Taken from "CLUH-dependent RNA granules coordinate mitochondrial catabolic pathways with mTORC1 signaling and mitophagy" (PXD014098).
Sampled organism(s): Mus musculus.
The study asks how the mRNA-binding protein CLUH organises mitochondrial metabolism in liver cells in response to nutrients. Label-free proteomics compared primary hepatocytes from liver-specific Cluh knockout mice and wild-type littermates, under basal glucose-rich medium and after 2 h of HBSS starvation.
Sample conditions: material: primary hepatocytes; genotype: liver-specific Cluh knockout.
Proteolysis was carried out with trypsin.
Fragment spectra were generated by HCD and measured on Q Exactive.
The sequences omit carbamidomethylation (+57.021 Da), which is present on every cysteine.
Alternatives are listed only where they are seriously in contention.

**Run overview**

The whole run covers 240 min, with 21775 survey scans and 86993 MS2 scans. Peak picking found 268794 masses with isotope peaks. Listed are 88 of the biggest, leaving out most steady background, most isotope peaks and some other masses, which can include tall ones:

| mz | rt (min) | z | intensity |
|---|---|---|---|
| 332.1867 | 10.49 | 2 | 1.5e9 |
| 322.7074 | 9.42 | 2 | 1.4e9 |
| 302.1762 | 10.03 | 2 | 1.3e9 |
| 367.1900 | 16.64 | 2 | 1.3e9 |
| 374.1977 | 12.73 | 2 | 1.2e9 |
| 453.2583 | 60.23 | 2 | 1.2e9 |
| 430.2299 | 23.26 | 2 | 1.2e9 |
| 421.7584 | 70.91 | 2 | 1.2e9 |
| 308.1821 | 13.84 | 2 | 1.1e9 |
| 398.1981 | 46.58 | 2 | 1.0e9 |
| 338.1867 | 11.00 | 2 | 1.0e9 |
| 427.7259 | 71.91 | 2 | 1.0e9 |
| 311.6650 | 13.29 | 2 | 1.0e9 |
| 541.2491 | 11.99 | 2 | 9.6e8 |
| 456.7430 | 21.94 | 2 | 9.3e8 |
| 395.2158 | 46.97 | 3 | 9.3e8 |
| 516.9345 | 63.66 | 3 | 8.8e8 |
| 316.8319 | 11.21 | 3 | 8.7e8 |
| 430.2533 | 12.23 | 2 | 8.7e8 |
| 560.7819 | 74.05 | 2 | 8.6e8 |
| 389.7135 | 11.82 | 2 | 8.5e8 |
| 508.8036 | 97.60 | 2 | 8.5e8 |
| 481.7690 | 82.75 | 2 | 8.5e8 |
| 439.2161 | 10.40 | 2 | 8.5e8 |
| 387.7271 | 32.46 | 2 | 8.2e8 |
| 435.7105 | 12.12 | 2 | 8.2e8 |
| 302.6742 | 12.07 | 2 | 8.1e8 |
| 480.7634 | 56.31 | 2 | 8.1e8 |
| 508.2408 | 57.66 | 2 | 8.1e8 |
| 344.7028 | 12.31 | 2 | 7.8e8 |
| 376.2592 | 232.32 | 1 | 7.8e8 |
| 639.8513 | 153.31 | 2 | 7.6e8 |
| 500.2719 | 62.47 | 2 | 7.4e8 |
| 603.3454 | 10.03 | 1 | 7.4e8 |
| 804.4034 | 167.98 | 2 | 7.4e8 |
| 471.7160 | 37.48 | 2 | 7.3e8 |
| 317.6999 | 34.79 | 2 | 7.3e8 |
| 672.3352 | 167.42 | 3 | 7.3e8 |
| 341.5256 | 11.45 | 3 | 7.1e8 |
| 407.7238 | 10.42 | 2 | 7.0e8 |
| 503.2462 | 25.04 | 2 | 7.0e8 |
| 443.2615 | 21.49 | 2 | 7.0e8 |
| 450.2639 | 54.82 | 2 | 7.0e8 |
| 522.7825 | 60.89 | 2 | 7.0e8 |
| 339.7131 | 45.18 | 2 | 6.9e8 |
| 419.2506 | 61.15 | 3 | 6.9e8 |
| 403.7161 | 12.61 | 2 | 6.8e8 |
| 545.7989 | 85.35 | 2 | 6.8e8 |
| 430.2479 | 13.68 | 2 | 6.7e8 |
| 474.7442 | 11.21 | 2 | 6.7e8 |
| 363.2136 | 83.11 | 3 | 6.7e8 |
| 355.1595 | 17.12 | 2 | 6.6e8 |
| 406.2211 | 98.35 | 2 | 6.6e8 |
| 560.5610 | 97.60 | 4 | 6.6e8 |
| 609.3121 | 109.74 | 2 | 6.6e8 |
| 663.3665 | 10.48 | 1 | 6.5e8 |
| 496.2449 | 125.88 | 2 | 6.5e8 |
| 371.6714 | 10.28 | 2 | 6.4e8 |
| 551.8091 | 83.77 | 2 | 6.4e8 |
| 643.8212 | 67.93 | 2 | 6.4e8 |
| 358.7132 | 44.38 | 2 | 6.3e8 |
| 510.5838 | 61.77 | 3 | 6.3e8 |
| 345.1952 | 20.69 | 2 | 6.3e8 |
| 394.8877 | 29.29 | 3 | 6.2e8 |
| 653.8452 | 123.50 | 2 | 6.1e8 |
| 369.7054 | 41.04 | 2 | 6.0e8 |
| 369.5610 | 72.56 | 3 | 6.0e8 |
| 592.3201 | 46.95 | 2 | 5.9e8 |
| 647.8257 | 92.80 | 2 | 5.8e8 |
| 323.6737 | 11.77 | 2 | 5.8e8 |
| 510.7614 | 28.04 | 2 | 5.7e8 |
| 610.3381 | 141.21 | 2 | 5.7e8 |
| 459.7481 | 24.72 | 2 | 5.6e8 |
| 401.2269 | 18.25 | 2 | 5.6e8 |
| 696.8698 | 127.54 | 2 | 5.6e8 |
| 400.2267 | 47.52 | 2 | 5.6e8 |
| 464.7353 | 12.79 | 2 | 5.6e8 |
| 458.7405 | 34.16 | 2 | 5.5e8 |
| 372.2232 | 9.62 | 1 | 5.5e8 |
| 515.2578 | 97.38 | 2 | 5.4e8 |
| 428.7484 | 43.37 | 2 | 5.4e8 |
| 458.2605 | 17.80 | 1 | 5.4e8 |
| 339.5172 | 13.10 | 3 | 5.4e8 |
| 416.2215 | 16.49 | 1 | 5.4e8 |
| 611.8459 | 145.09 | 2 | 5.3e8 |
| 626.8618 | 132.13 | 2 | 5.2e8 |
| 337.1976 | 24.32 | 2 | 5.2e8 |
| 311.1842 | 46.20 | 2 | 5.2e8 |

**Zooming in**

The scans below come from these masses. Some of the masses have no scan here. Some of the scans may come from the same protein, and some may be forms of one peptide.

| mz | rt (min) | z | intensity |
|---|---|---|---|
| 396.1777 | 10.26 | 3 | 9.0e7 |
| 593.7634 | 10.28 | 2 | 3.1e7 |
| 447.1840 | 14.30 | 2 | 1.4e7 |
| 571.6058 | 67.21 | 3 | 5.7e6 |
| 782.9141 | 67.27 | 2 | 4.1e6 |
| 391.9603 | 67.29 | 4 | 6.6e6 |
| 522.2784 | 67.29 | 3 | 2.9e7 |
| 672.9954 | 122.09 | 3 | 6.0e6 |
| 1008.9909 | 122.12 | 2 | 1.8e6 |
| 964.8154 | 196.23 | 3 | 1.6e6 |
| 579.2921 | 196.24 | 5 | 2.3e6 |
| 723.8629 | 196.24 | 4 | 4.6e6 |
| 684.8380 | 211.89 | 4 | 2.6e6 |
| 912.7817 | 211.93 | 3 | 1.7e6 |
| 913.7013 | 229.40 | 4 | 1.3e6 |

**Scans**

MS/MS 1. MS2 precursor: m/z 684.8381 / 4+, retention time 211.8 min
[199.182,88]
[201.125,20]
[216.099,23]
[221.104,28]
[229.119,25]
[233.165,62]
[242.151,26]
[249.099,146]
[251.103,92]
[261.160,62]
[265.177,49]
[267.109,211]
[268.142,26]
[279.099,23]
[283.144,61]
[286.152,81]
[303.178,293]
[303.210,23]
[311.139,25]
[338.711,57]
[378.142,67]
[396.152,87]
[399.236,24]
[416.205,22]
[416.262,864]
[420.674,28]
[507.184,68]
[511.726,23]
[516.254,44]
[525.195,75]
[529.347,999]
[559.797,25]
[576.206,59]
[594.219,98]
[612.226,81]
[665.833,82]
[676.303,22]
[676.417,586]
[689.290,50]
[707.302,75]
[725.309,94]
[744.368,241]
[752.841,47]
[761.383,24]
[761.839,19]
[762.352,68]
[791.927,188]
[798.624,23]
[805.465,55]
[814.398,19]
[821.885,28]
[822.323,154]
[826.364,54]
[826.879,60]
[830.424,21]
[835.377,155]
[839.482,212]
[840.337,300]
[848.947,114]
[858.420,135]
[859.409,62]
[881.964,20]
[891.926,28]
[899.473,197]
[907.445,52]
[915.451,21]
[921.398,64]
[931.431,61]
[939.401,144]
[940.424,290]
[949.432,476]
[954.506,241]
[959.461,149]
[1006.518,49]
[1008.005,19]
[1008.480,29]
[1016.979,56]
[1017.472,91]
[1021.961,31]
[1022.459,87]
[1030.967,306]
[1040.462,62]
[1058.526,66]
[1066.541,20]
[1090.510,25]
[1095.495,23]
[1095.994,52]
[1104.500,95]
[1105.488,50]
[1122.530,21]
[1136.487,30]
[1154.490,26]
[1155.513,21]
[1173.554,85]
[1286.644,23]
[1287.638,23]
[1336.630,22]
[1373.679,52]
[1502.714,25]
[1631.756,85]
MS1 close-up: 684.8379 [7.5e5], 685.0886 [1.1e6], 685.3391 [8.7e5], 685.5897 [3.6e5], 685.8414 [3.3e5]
Identified fragments: 303.18: y2 +QR; 416.26: y3 +I; 529.35: y4 +L; 265.18: y4^2; 676.42: y5 +F; 338.71: y5^2; 839.48: y6 +Y; 954.51: y7 +D; 791.93: y12^2; 848.95: y13^2 +N; 899.47: y14^2 +T; 1006.52: y16^2 +DV; 267.11: b2 +EH; 396.15: b3 +E; 525.20: b4 +E; 612.23: b5 +S; 725.31: b6 +L; 840.34: b7 +D; 420.67: b7^2; 939.40: b8 +V; 1040.46: b9 +T; 1154.49: b10 +N; 761.84: b13^2 +PRD; 835.38: b14^2 +F; 891.93: b15^2 +I; 949.43: b16^2 +D; 1030.97: b17^2 +Y; 1104.50: b18^2 +F; 286.15: y2-17; 399.24: y3-17; 249.10: b2-18; 378.14: b3-18; 507.18: b4-18; 594.22: b5-18; 707.30: b6-18; 822.32: b7-18; 921.40: b8-18; 511.73: b9-18^2; 1136.49: b10-18; 752.84: b13-18^2; 826.36: b14-18^2; 940.42: b16-18^2; 1021.96: b17-18^2; 1095.50: b18-18^2; 1095.99: b18-17^2; 201.13: SL internal; 216.10: TN internal; 229.12: LD internal; 233.17: FI-28 internal; 242.15: IQ internal; 251.10: DY-28 internal; 261.16: FI internal; 279.10: DY internal; 283.14: YF-28 internal; 311.14: YF internal; 516.25: PRDF internal; 744.37: PRDFID internal
Likeliest peptide: EHEESLDVTNPRDFIDYFLIQR
Certainty: 0.99
Runners-up: none close
Source protein: Cytochrome P450 2C40 (Cyp2c40, P56657)

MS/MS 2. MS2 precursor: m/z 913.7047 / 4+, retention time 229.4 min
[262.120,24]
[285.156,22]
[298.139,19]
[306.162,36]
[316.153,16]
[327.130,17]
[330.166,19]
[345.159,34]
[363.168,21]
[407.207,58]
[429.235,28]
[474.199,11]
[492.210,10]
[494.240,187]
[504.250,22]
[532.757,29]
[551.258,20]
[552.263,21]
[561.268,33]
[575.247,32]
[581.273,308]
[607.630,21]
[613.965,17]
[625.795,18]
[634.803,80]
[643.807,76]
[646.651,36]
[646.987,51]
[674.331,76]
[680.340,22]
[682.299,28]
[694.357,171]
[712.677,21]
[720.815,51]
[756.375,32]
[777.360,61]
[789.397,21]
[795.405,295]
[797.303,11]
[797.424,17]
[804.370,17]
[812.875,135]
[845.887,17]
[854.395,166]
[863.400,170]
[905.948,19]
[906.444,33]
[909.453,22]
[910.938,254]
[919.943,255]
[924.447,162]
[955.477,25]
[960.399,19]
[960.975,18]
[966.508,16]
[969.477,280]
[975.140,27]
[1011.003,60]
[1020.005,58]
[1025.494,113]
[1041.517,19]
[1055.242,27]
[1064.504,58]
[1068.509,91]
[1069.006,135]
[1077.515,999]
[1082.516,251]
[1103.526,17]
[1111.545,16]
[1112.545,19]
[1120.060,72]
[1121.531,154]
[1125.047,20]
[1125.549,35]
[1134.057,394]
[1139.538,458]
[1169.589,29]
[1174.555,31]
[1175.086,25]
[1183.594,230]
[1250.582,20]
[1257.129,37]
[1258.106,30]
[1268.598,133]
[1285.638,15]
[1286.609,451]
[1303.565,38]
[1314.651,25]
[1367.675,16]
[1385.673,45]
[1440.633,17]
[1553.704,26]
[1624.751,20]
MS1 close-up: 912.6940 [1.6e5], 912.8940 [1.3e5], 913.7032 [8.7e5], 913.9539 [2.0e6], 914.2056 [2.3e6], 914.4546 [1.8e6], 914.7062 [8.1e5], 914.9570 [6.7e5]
Identified fragments: 306.16: y2 +MR; 407.21: y3 +T; 494.24: y4 +S; 581.27: y5 +S; 694.36: y6 +L; 795.41: y7 +T; 924.45: y8 +E; 1025.49: y9 +T; 1082.52: y10 +G; 1139.54: y11 +G; 1286.61: y12 +F; 643.81: y12^2; 1385.67: y13 +V; 285.16: b3 +NGI; 551.26: b5 +EH; 682.30: b6 +M; 960.40: b8 +DY; 1303.57: b11 +TIE; 1440.63: b12 +H; 720.82: b12^2; 1553.70: b13 +L; 777.36: b13^2; 1624.75: b14 +A; 812.88: b14^2; 863.40: b15^2 +T; 919.94: b16^2 +L; 969.48: b17^2 +V; 646.65: b17^3; 1020.01: b18^2 +T; 680.34: b18^3; 1077.52: b19^2 +D; 1134.06: b20^2 +L; 756.38: b20^3; 1183.59: b21^2 +V; 789.40: b21^3; 1257.13: b22^2 +F; 1285.64: b23^2 +G; 906.44: y8-18; 504.25: y9-18^2; 1064.50: y10-18; 532.76: y10-18^2; 1121.53: y11-18; 561.27: y11-18^2; 1268.60: y12-18; 634.80: y12-18^2; 1367.68: y13-18; 955.48: y18-17^2; 804.37: b14-17^2; 854.40: b15-18^2; 910.94: b16-18^2; 1011.00: b18-18^2; 1068.51: b19-18^2; 1069.01: b19-17^2; 1125.05: b20-18^2; 1125.55: b20-17^2; 262.12: FGG internal; 298.14: VTD-18 internal; 316.15: VTD internal; 330.17: TDL internal; 363.17: FGGT internal; 429.24: LVTD internal; 646.99: b17^3 M+1
Likeliest peptide: NGIEHMDYTIEHLATLVTDLVFGGTETLSSTMR
Certainty: 0.90
Runners-up: none close
Source protein: Cytochrome P450 2C40 (Cyp2c40, P56657)

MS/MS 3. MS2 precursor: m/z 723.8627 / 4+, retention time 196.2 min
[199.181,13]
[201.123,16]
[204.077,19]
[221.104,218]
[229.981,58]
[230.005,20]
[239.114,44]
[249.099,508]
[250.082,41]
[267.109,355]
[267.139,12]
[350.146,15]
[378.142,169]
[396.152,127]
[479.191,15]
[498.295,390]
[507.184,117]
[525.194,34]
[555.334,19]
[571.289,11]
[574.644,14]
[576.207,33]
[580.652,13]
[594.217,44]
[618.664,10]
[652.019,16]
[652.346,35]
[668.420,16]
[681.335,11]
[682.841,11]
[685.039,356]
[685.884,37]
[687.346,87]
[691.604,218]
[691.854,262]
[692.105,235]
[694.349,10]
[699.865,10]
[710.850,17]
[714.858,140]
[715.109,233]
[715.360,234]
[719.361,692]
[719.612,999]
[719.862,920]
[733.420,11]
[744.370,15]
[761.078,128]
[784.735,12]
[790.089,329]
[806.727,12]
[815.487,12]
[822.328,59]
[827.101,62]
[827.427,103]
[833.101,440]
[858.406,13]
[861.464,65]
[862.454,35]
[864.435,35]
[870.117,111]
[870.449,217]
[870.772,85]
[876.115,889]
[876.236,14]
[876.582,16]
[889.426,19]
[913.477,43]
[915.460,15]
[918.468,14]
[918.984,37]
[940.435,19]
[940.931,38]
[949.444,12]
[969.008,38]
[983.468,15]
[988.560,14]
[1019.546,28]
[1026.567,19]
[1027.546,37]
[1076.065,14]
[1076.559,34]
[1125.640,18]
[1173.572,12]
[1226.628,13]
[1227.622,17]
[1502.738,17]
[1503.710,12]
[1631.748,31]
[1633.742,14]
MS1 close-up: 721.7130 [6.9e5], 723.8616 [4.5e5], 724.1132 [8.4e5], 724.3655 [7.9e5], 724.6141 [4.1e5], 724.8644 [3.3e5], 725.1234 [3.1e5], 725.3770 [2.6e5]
Against scan 1, the neutral mass is about 156.10 Da heavier. The peaks in common include that scan's b2, b3 and b4.
Identified fragments: 498.30: y7^2; 685.88: y10^2 +FID; 652.02: y15^3; 685.04: y16^3 +V; 761.08: y18^3 +LD; 790.09: y19^3 +S; 833.10: y20^3 +E; 876.12: y21^3 +E; 691.60: y22^4 +H; 267.11: b2 +EH; 396.15: b3 +E; 525.19: b4 +E; 555.33: y4-17; 668.42: y5-17; 815.49: y6-17; 861.46: y13-17^2; 969.01: y15-17^2; 1076.07: y17-17^2; 249.10: b2-18; 378.14: b3-18; 507.18: b4-18; 594.22: b5-18; 822.33: b7-18; 940.44: b16-18^2; 239.11: a2; 719.36: parent-18^4; 719.61: parent-17^4; 201.12: SL internal; 744.37: PRDFID internal; 691.85: y22^4 M+1; 692.11: y22^4 M+2; 719.86: parent-17^4 M+1; 940.93: b16-18^2 M+1; 1076.56: y17-17^2 M+1
Likeliest peptide: EHEESLDVTNPRDFIDYFLIQRR
Certainty: 0.90
Runners-up: none close
Source protein: Cytochrome P450 2C40 (Cyp2c40, P56657)

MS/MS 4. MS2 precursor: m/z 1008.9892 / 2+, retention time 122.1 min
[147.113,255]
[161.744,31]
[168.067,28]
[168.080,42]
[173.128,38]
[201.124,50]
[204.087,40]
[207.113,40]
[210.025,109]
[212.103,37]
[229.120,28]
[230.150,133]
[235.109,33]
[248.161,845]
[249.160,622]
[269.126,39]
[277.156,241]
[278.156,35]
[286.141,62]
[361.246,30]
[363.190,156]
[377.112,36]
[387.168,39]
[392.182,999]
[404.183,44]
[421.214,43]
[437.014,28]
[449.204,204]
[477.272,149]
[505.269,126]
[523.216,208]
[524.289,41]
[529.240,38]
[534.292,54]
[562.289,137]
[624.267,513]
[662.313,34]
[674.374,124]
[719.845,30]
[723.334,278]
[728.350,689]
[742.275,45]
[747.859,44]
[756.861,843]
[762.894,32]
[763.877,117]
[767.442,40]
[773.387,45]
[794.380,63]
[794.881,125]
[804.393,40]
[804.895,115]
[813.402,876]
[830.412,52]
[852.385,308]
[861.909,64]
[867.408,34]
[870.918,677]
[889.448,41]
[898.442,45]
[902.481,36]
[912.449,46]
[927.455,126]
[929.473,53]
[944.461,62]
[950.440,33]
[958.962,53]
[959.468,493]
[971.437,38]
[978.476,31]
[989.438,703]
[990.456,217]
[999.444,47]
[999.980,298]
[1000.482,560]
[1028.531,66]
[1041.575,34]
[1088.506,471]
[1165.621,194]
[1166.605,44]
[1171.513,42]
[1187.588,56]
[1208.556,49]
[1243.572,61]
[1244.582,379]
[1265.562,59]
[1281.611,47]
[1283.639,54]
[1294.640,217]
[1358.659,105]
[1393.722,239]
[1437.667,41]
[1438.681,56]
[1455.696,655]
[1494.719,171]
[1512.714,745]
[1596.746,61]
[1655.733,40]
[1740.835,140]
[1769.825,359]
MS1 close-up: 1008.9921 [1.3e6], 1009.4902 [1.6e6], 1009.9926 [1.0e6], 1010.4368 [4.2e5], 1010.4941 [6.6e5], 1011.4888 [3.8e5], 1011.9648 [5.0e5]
Identified fragments: 147.11: y1 +K; 248.16: y2 +T; 363.19: y3 +D; 523.22: y4 +C; 624.27: y5 +T; 723.33: y6 +V; 852.39: y7 +E; 989.44: y8 +H; 1088.51: y9 +V; 1187.59: y10 +V; 1244.58: y11 +G; 1358.66: y12 +N; 1455.70: y13 +P; 728.35: y13^2; 1512.71: y14 +G; 756.86: y14^2; 813.40: y15^2 +L; 1740.84: y16 +D; 870.92: y16^2; 927.46: y17^2 +I; 277.16: b2 +YI; 392.18: b3 +D; 505.27: b4 +L; 562.29: b5 +G; 773.39: b7 +PN; 830.41: b8 +G; 929.47: b9 +V; 1028.53: b10 +V; 1165.62: b11 +H; 1294.64: b12 +E; 1393.72: b13 +V; 1769.83: b16 +TCD; 230.15: y2-18; 971.44: y8-18; 1437.67: y13-18; 1438.68: y13-17; 719.85: y13-17^2; 1494.72: y14-18; 747.86: y14-18^2; 804.39: y15-18^2; 804.90: y15-17^2; 861.91: y16-18^2; 912.45: b9-17; 249.16: a2; 477.27: a4; 534.29: a5; 999.98: parent-18^2; 1000.48: parent-17^2; 173.13: VT-28 internal; 201.12: VT internal; 212.10: PN internal; 229.12: ID internal; 269.13: GPN internal; 286.14: DLG internal; 377.11: TCD internal
Likeliest peptide: YIDLGPNGVVHEVTCDTK
Certainty: 0.99
Runners-up: none close
Source protein: Cytochrome P450 2C40 (Cyp2c40, P56657)

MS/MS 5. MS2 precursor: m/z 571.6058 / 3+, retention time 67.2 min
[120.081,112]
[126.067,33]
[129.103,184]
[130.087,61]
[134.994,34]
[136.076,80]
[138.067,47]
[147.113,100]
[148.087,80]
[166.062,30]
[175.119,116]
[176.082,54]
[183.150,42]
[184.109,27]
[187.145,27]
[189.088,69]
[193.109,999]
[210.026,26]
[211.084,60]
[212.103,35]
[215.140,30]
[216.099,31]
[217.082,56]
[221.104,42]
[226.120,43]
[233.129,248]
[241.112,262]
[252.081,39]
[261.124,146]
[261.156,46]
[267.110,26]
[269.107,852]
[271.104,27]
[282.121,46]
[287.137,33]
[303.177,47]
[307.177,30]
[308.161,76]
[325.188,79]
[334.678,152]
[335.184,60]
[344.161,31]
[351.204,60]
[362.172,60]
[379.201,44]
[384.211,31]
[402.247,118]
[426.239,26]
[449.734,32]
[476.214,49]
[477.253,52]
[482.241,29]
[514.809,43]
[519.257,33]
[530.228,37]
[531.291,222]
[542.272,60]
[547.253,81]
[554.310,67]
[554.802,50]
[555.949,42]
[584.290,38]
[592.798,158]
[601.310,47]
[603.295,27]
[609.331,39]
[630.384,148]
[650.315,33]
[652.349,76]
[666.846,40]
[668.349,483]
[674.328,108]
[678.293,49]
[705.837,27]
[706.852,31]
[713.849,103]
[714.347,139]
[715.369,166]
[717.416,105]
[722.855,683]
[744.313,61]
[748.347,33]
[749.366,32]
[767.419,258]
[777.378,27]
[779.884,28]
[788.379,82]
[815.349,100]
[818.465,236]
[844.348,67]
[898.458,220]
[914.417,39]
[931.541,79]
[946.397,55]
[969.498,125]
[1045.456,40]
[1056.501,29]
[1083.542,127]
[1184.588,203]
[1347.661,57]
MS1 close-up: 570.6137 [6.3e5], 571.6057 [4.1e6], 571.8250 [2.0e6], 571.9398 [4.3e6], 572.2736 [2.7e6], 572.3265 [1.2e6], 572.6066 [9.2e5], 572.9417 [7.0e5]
Identified fragments: 175.12: y1 +R; 303.18: y2 +Q; 402.25: y3 +V; 531.29: y4 +E; 668.35: y5 +H; 334.68: y5^2; 767.42: y6 +V; 384.21: y6^2; 898.46: y7 +M; 449.73: y7^2; 969.50: y8 +A; 1083.54: y9 +N; 542.27: y9^2; 1184.59: y10 +T; 592.80: y10^2; 1347.66: y11 +Y; 674.33: y11^2; 722.86: y12^2 +P; 482.24: y12^3; 788.38: y13^2 +M; 269.11: b2 +HM; 744.31: b6; 815.35: b7 +A; 946.40: b8 +M; 1045.46: b9 +V; 584.29: y10-17^2; 713.85: y12-18^2; 714.35: y12-17^2; 241.11: a2; 216.10: TN internal; 233.13: PY-28 internal; 261.12: PY internal; 267.11: HE internal; 287.14: TNA internal; 344.16: PYT-18 internal; 362.17: PYT internal; 476.21: PYTN internal; 547.25: PYTNA internal; 678.29: PYTNAM internal; 136.08: imm(Y)
Likeliest peptide: HMPYTNAMVHEVQR
Certainty: 0.99
Runners-up: none close
Source protein: Cytochrome P450 2C40 (Cyp2c40, P56657)

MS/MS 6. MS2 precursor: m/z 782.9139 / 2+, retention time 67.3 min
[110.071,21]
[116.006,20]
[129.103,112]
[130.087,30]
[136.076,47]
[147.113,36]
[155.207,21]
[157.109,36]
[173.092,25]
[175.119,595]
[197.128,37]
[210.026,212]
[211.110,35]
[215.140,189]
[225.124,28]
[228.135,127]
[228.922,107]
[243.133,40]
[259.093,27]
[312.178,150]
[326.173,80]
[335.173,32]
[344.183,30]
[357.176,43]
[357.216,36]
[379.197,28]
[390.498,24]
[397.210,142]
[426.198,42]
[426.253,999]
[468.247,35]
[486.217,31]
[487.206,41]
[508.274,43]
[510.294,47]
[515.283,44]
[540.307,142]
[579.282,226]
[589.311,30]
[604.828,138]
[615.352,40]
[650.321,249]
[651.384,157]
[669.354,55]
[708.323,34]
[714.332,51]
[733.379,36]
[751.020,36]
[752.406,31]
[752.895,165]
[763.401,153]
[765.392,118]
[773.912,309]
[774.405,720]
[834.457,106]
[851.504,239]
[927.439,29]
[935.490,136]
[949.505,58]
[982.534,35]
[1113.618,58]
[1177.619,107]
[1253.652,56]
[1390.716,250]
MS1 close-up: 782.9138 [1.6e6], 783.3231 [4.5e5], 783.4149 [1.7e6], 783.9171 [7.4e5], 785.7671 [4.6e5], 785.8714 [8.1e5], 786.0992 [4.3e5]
Identified fragments: 175.12: y1 +R; 312.18: y2 +H; 851.50: y7; 426.25: y7^2; 540.31: y9^2 +ID; 604.83: y10^2 +E; 669.35: y11^2 +E; 733.38: y12^2 +Q; 228.14: b2 +VQ; 357.18: b3 +E; 486.22: b4 +E; 714.33: b6 +ID; 927.44: b8 +NV; 1253.65: b11 +IGR; 1390.72: b12 +H; 157.11: y1-18; 508.27: y4-17; 949.51: y8-17; 211.11: b2-17; 773.91: parent-18^2; 774.41: parent-17^2; 215.14: EI-28 internal; 225.12: EI-18 internal; 243.13: EI internal; 259.09: EE internal; 487.21: EEID internal; 110.07: imm(H)
Likeliest peptide: VQEEIDNVIGRHR
Certainty: 0.99
Runners-up: none close
Source protein: Cytochrome P450 2C40 (Cyp2c40, P56657)

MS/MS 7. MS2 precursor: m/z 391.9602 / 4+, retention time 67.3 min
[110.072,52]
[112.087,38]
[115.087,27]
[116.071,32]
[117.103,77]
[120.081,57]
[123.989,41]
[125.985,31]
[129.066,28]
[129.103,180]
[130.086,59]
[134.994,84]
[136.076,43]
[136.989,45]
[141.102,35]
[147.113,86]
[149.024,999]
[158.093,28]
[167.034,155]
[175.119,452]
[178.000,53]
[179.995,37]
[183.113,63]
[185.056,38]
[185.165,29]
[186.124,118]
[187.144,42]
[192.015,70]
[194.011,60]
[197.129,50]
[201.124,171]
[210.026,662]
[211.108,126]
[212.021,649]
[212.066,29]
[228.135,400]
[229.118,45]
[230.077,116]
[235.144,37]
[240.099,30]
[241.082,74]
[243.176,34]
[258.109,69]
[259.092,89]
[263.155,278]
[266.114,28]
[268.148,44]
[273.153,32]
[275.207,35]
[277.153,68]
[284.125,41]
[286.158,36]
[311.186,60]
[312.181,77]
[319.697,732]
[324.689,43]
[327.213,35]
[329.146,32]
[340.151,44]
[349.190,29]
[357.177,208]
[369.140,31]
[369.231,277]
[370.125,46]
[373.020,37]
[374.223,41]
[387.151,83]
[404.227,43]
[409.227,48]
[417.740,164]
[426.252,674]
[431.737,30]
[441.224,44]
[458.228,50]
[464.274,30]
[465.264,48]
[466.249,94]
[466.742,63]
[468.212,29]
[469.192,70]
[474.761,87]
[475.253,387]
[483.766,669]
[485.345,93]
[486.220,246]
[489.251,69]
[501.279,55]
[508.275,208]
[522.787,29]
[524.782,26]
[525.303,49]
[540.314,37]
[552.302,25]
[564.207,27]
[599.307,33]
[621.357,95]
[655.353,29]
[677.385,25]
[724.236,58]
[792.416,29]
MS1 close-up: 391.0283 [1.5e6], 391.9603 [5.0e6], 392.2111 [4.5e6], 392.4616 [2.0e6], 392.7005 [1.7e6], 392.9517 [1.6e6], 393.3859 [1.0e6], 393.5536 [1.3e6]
Same neutral mass as scan 6, at another charge and at about the same time. The peaks in common include scan 6's b2, b3, b4, y1, y2, y7^2 and y9^2.
Identified fragments: 175.12: y1 +R; 312.18: y2 +H; 525.30: y4 +GR; 263.16: y4^2; 319.70: y5^2 +I; 369.23: y6^2 +V; 426.25: y7^2 +N; 483.77: y8^2 +D; 540.31: y9^2 +I; 489.25: y12^3 +QEE; 228.14: b2 +VQ; 357.18: b3 +E; 486.22: b4 +E; 599.31: b5 +I; 158.09: y1-17; 508.28: y4-17; 621.36: y5-17; 311.19: y5-17^2; 417.74: y7-17^2; 474.76: y8-18^2; 475.25: y8-17^2; 211.11: b2-17; 340.15: b3-17; 468.21: b4-18; 469.19: b4-17; 458.23: a4; 201.12: ID-28 internal; 229.12: ID internal; 230.08: DN internal; 240.10: QE-18 internal; 241.08: EE-18 internal; 258.11: QE internal; 259.09: EE internal; 327.21: IGR internal; 329.15: DNV internal; 369.14: QEE-18 internal; 387.15: QEE internal; 464.27: IGRH internal; 110.07: imm(H); 112.09: imm(R-17)
Likeliest peptide: VQEEIDNVIGRHR
Certainty: 0.99
Runners-up: none close
Source protein: Cytochrome P450 2C40 (Cyp2c40, P56657)

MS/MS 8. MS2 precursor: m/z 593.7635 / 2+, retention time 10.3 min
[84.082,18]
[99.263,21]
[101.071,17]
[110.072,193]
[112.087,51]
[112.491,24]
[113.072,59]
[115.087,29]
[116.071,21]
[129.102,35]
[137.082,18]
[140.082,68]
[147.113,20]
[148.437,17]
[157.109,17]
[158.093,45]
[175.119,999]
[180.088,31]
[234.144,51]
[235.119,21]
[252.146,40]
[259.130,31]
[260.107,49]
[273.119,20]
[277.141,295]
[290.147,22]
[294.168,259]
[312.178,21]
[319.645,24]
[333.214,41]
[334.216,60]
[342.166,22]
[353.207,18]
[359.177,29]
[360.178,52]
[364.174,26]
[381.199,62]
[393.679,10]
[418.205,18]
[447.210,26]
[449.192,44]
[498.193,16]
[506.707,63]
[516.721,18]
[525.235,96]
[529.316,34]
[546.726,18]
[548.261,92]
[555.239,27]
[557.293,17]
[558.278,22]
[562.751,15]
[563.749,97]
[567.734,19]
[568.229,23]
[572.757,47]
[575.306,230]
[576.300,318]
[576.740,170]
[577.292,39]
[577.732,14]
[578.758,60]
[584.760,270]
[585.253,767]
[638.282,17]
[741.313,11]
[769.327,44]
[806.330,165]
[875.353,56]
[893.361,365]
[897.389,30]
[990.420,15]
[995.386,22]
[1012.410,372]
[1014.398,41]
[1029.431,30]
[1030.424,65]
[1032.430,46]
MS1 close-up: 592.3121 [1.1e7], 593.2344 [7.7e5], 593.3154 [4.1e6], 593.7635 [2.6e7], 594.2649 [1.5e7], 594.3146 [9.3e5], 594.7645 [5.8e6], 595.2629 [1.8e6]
Identified fragments: 175.12: y1 +R; 290.15: y2 +D; 418.21: y3 +Q; 806.33: y6 +PCM; 893.36: y7 +S; 525.24: y8^2 +R; 294.17: b2 +HR; 381.20: b3 +S; 638.28: b5 +PC; 319.65: b5^2; 769.33: b6 +M; 897.39: b7 +Q; 449.19: b7^2; 1012.41: b8 +D; 506.71: b8^2; 157.11: y1-18; 158.09: y1-17; 273.12: y2-17; 875.35: y7-18; 1032.43: y8-17; 516.72: y8-17^2; 277.14: b2-17; 364.17: b3-17; 995.39: b8-17; 498.19: b8-17^2; 353.21: a3; 584.76: parent-18^2; 585.25: parent-17^2; 260.11: MQ internal; 101.07: imm(Q); 110.07: imm(H); 112.09: imm(R-17)
Likeliest peptide: HRSPCMQDR
Certainty: 0.99
Runners-up: none close
Source protein: Cytochrome P450 2C40 (Cyp2c40, P56657) (or a close relative)

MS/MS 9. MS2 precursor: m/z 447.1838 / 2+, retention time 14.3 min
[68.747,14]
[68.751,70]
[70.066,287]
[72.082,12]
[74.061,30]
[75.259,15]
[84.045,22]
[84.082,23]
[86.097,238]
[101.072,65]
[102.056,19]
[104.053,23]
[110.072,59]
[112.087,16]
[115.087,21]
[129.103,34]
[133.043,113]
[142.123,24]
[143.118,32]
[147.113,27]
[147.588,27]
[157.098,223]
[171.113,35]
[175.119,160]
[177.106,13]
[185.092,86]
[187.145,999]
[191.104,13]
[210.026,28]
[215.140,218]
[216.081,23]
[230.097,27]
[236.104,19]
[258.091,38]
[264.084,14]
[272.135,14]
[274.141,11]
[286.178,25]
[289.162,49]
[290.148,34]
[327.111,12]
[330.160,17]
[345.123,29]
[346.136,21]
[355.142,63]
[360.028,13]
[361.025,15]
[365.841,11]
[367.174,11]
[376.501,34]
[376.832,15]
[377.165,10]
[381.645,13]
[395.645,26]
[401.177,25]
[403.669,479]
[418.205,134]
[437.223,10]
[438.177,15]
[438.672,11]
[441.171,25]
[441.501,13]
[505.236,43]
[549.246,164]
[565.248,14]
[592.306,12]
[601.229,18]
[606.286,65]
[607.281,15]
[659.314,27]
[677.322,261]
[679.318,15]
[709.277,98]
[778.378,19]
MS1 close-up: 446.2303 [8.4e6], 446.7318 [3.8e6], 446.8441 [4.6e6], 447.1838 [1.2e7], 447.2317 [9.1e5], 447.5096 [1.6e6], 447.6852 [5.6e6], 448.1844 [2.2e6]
Against scan 8, the neutral mass is about 293.16 Da lighter. Shared peaks include that scan's y1, y2 and y3. Shifted by that mass: that scan's b5 to 345.12 (b3 here).
Identified fragments: 175.12: y1 +R; 290.15: y2 +D; 418.21: y3 +Q; 549.25: y4 +M; 709.28: y5 +C; 355.14: y5^2; 403.67: y6^2 +P; 185.09: b2 +SP; 345.12: b3 +C; 272.14: y2-18; 401.18: y3-17; 346.14: y5-18^2; 327.11: b3-18; 157.10: a2; 438.18: parent-18^2; 438.67: parent-17^2; 70.07: imm(P); 84.05: imm(Q-17); 101.07: imm(Q); 104.05: imm(M); 112.09: imm(R-17); 133.04: imm(C(cam))
Likeliest peptide: SPCMQDR
Certainty: 0.99
Runners-up: none close
Source protein: Cytochrome P450 2C40 (Cyp2c40, P56657) (or a close relative)

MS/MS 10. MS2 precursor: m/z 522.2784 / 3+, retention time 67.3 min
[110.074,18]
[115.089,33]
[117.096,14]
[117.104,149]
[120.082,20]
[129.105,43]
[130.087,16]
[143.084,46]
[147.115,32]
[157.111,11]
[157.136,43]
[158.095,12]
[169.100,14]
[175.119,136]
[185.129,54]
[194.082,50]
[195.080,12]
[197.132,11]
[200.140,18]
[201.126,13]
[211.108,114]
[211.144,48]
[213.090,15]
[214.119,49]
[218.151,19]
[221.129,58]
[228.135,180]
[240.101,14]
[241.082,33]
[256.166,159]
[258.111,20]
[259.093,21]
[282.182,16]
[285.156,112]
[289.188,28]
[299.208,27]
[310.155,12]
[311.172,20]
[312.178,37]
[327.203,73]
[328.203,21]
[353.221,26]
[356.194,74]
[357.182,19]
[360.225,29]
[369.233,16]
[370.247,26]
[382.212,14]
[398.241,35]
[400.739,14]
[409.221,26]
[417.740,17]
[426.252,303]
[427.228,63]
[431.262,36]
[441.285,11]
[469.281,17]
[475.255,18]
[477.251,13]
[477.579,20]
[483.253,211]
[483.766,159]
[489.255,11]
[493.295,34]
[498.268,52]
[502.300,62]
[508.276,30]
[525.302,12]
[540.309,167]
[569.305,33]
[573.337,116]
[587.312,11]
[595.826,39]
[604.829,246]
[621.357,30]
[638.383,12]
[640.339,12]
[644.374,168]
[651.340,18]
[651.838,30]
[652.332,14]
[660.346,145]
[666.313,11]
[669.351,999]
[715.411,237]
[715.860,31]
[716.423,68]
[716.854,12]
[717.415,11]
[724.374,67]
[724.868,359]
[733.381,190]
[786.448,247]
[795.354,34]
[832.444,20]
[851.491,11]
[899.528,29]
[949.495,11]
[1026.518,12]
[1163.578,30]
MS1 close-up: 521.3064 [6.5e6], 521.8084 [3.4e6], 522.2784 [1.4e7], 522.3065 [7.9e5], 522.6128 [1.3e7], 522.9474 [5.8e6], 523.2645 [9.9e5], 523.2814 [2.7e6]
Same neutral mass as scan 6, at another charge and at about the same time. The peaks in common include that scan's y1, y2, y7, y7^2, y9^2, y10^2, y11^2 and y12^2.
Identified fragments: 175.12: y1 +R; 312.18: y2 +H; 525.30: y4 +GR; 638.38: y5 +I; 369.23: y6^2 +V; 851.49: y7 +N; 426.25: y7^2; 483.77: y8^2 +D; 540.31: y9^2 +I; 604.83: y10^2 +E; 669.35: y11^2 +E; 733.38: y12^2 +Q; 489.26: y12^3; 228.14: b2 +VQ; 158.10: y1-17; 508.28: y4-17; 621.36: y5-17; 417.74: y7-17^2; 949.50: y8-17; 475.26: y8-17^2; 595.83: y10-18^2; 660.35: y11-18^2; 724.37: y12-18^2; 724.87: y12-17^2; 211.11: b2-17; 200.14: a2; 214.12: NV internal; 241.08: EE-18 internal; 258.11: QE internal; 259.09: EE internal; 110.07: imm(H)
Likeliest peptide: VQEEIDNVIGRHR
Certainty: 0.99
Runners-up: none close
Source protein: Cytochrome P450 2C40 (Cyp2c40, P56657)
Looks chimeric with: AAIAAAAAAAAAK (2+), giving 218.15: y2; 256.17: b3; 289.19: y3; 327.20: b4; 360.23: y4; 398.24: b5; 431.26: y5; 469.28: b6; 502.30: y6; 573.34: y7; 644.37: y8; 715.41: y9; 786.45: y10; 899.53: y11

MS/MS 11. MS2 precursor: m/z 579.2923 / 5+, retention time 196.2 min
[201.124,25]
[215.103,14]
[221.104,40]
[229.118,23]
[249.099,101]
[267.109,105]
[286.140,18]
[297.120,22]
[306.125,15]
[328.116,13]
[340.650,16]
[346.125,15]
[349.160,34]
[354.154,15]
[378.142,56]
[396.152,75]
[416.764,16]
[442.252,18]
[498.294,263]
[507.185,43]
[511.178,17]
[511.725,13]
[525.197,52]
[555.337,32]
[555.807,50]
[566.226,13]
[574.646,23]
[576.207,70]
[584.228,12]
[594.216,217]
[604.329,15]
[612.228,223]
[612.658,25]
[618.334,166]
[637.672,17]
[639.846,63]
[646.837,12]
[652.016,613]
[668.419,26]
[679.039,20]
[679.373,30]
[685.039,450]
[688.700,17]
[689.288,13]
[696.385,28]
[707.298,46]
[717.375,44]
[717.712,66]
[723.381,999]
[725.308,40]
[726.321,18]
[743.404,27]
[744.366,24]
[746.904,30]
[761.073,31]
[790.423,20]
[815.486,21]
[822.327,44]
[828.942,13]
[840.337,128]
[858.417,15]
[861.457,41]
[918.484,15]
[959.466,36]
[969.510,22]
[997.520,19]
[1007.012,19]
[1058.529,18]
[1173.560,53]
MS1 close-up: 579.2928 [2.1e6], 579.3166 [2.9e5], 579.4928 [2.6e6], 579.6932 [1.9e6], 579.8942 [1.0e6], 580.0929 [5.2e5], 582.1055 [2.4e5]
The same neutral mass as scan 3, at another charge and at about the same time. Recurring here: scan 3's b2, b3, b4, y7^2, y15^3, y16^3 and y18^3.
Identified fragments: 416.76: y6^2; 498.29: y7^2 +Y; 555.81: y8^2 +D; 743.40: y11^2 +DFI; 618.33: y14^3 +NPR; 652.02: y15^3 +T; 685.04: y16^3 +V; 723.38: y17^3 +D; 761.07: y18^3 +L; 267.11: b2 +EH; 396.15: b3 +E; 525.20: b4 +E; 612.23: b5 +S; 725.31: b6 +L; 840.34: b7 +D; 442.25: y3-17; 555.34: y4-17; 668.42: y5-17; 815.49: y6-17; 861.46: y13-17^2; 918.48: y14-17^2; 249.10: b2-18; 378.14: b3-18; 507.19: b4-18; 594.22: b5-18; 707.30: b6-18; 354.15: b6-18^2; 822.33: b7-18; 511.73: b9-18^2; 201.12: SL internal; 215.10: DV internal; 229.12: LD internal; 328.12: EES-18 internal; 346.13: EES internal; 744.37: PRDFID internal
Likeliest peptide: EHEESLDVTNPRDFIDYFLIQRR
Certainty: 0.99
Runners-up: none close
Source protein: Cytochrome P450 2C40 (Cyp2c40, P56657)

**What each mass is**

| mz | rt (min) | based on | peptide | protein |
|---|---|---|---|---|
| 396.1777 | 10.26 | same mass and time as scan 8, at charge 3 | HRSPCMQDR | Cyp2c40 (or a close relative) |
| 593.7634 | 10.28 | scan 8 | HRSPCMQDR | Cyp2c40 (or a close relative) |
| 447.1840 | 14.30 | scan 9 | SPCMQDR | Cyp2c40 (or a close relative) |
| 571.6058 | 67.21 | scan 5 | HMPYTNAMVHEVQR | Cyp2c40 |
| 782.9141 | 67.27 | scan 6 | VQEEIDNVIGRHR | Cyp2c40 |
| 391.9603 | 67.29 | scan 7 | VQEEIDNVIGRHR | Cyp2c40 |
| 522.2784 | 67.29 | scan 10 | VQEEIDNVIGRHR | Cyp2c40 |
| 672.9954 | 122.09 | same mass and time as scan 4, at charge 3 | YIDLGPNGVVHEVTCDTK | Cyp2c40 |
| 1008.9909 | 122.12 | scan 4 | YIDLGPNGVVHEVTCDTK | Cyp2c40 |
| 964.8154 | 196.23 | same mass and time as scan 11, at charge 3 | EHEESLDVTNPRDFIDYFLIQRR | Cyp2c40 |
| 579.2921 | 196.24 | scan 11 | EHEESLDVTNPRDFIDYFLIQRR | Cyp2c40 |
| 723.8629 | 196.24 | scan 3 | EHEESLDVTNPRDFIDYFLIQRR | Cyp2c40 |
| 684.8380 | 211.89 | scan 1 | EHEESLDVTNPRDFIDYFLIQR | Cyp2c40 |
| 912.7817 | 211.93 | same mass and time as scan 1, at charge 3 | EHEESLDVTNPRDFIDYFLIQR | Cyp2c40 |
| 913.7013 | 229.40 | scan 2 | NGIEHMDYTIEHLATLVTDLVFGGTETLSSTMR | Cyp2c40 |

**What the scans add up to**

- Scans 1, 2, 3, 4, 5, 6, 7, 8, 9, 10 and 11: 8 peptides of Cytochrome P450 2C40 (Cyp2c40, P56657). These scans cover residues 250-272, 275-307, 323-342 and 344-375 of its 491 residues. 2 of the peptides could also come from a close relative.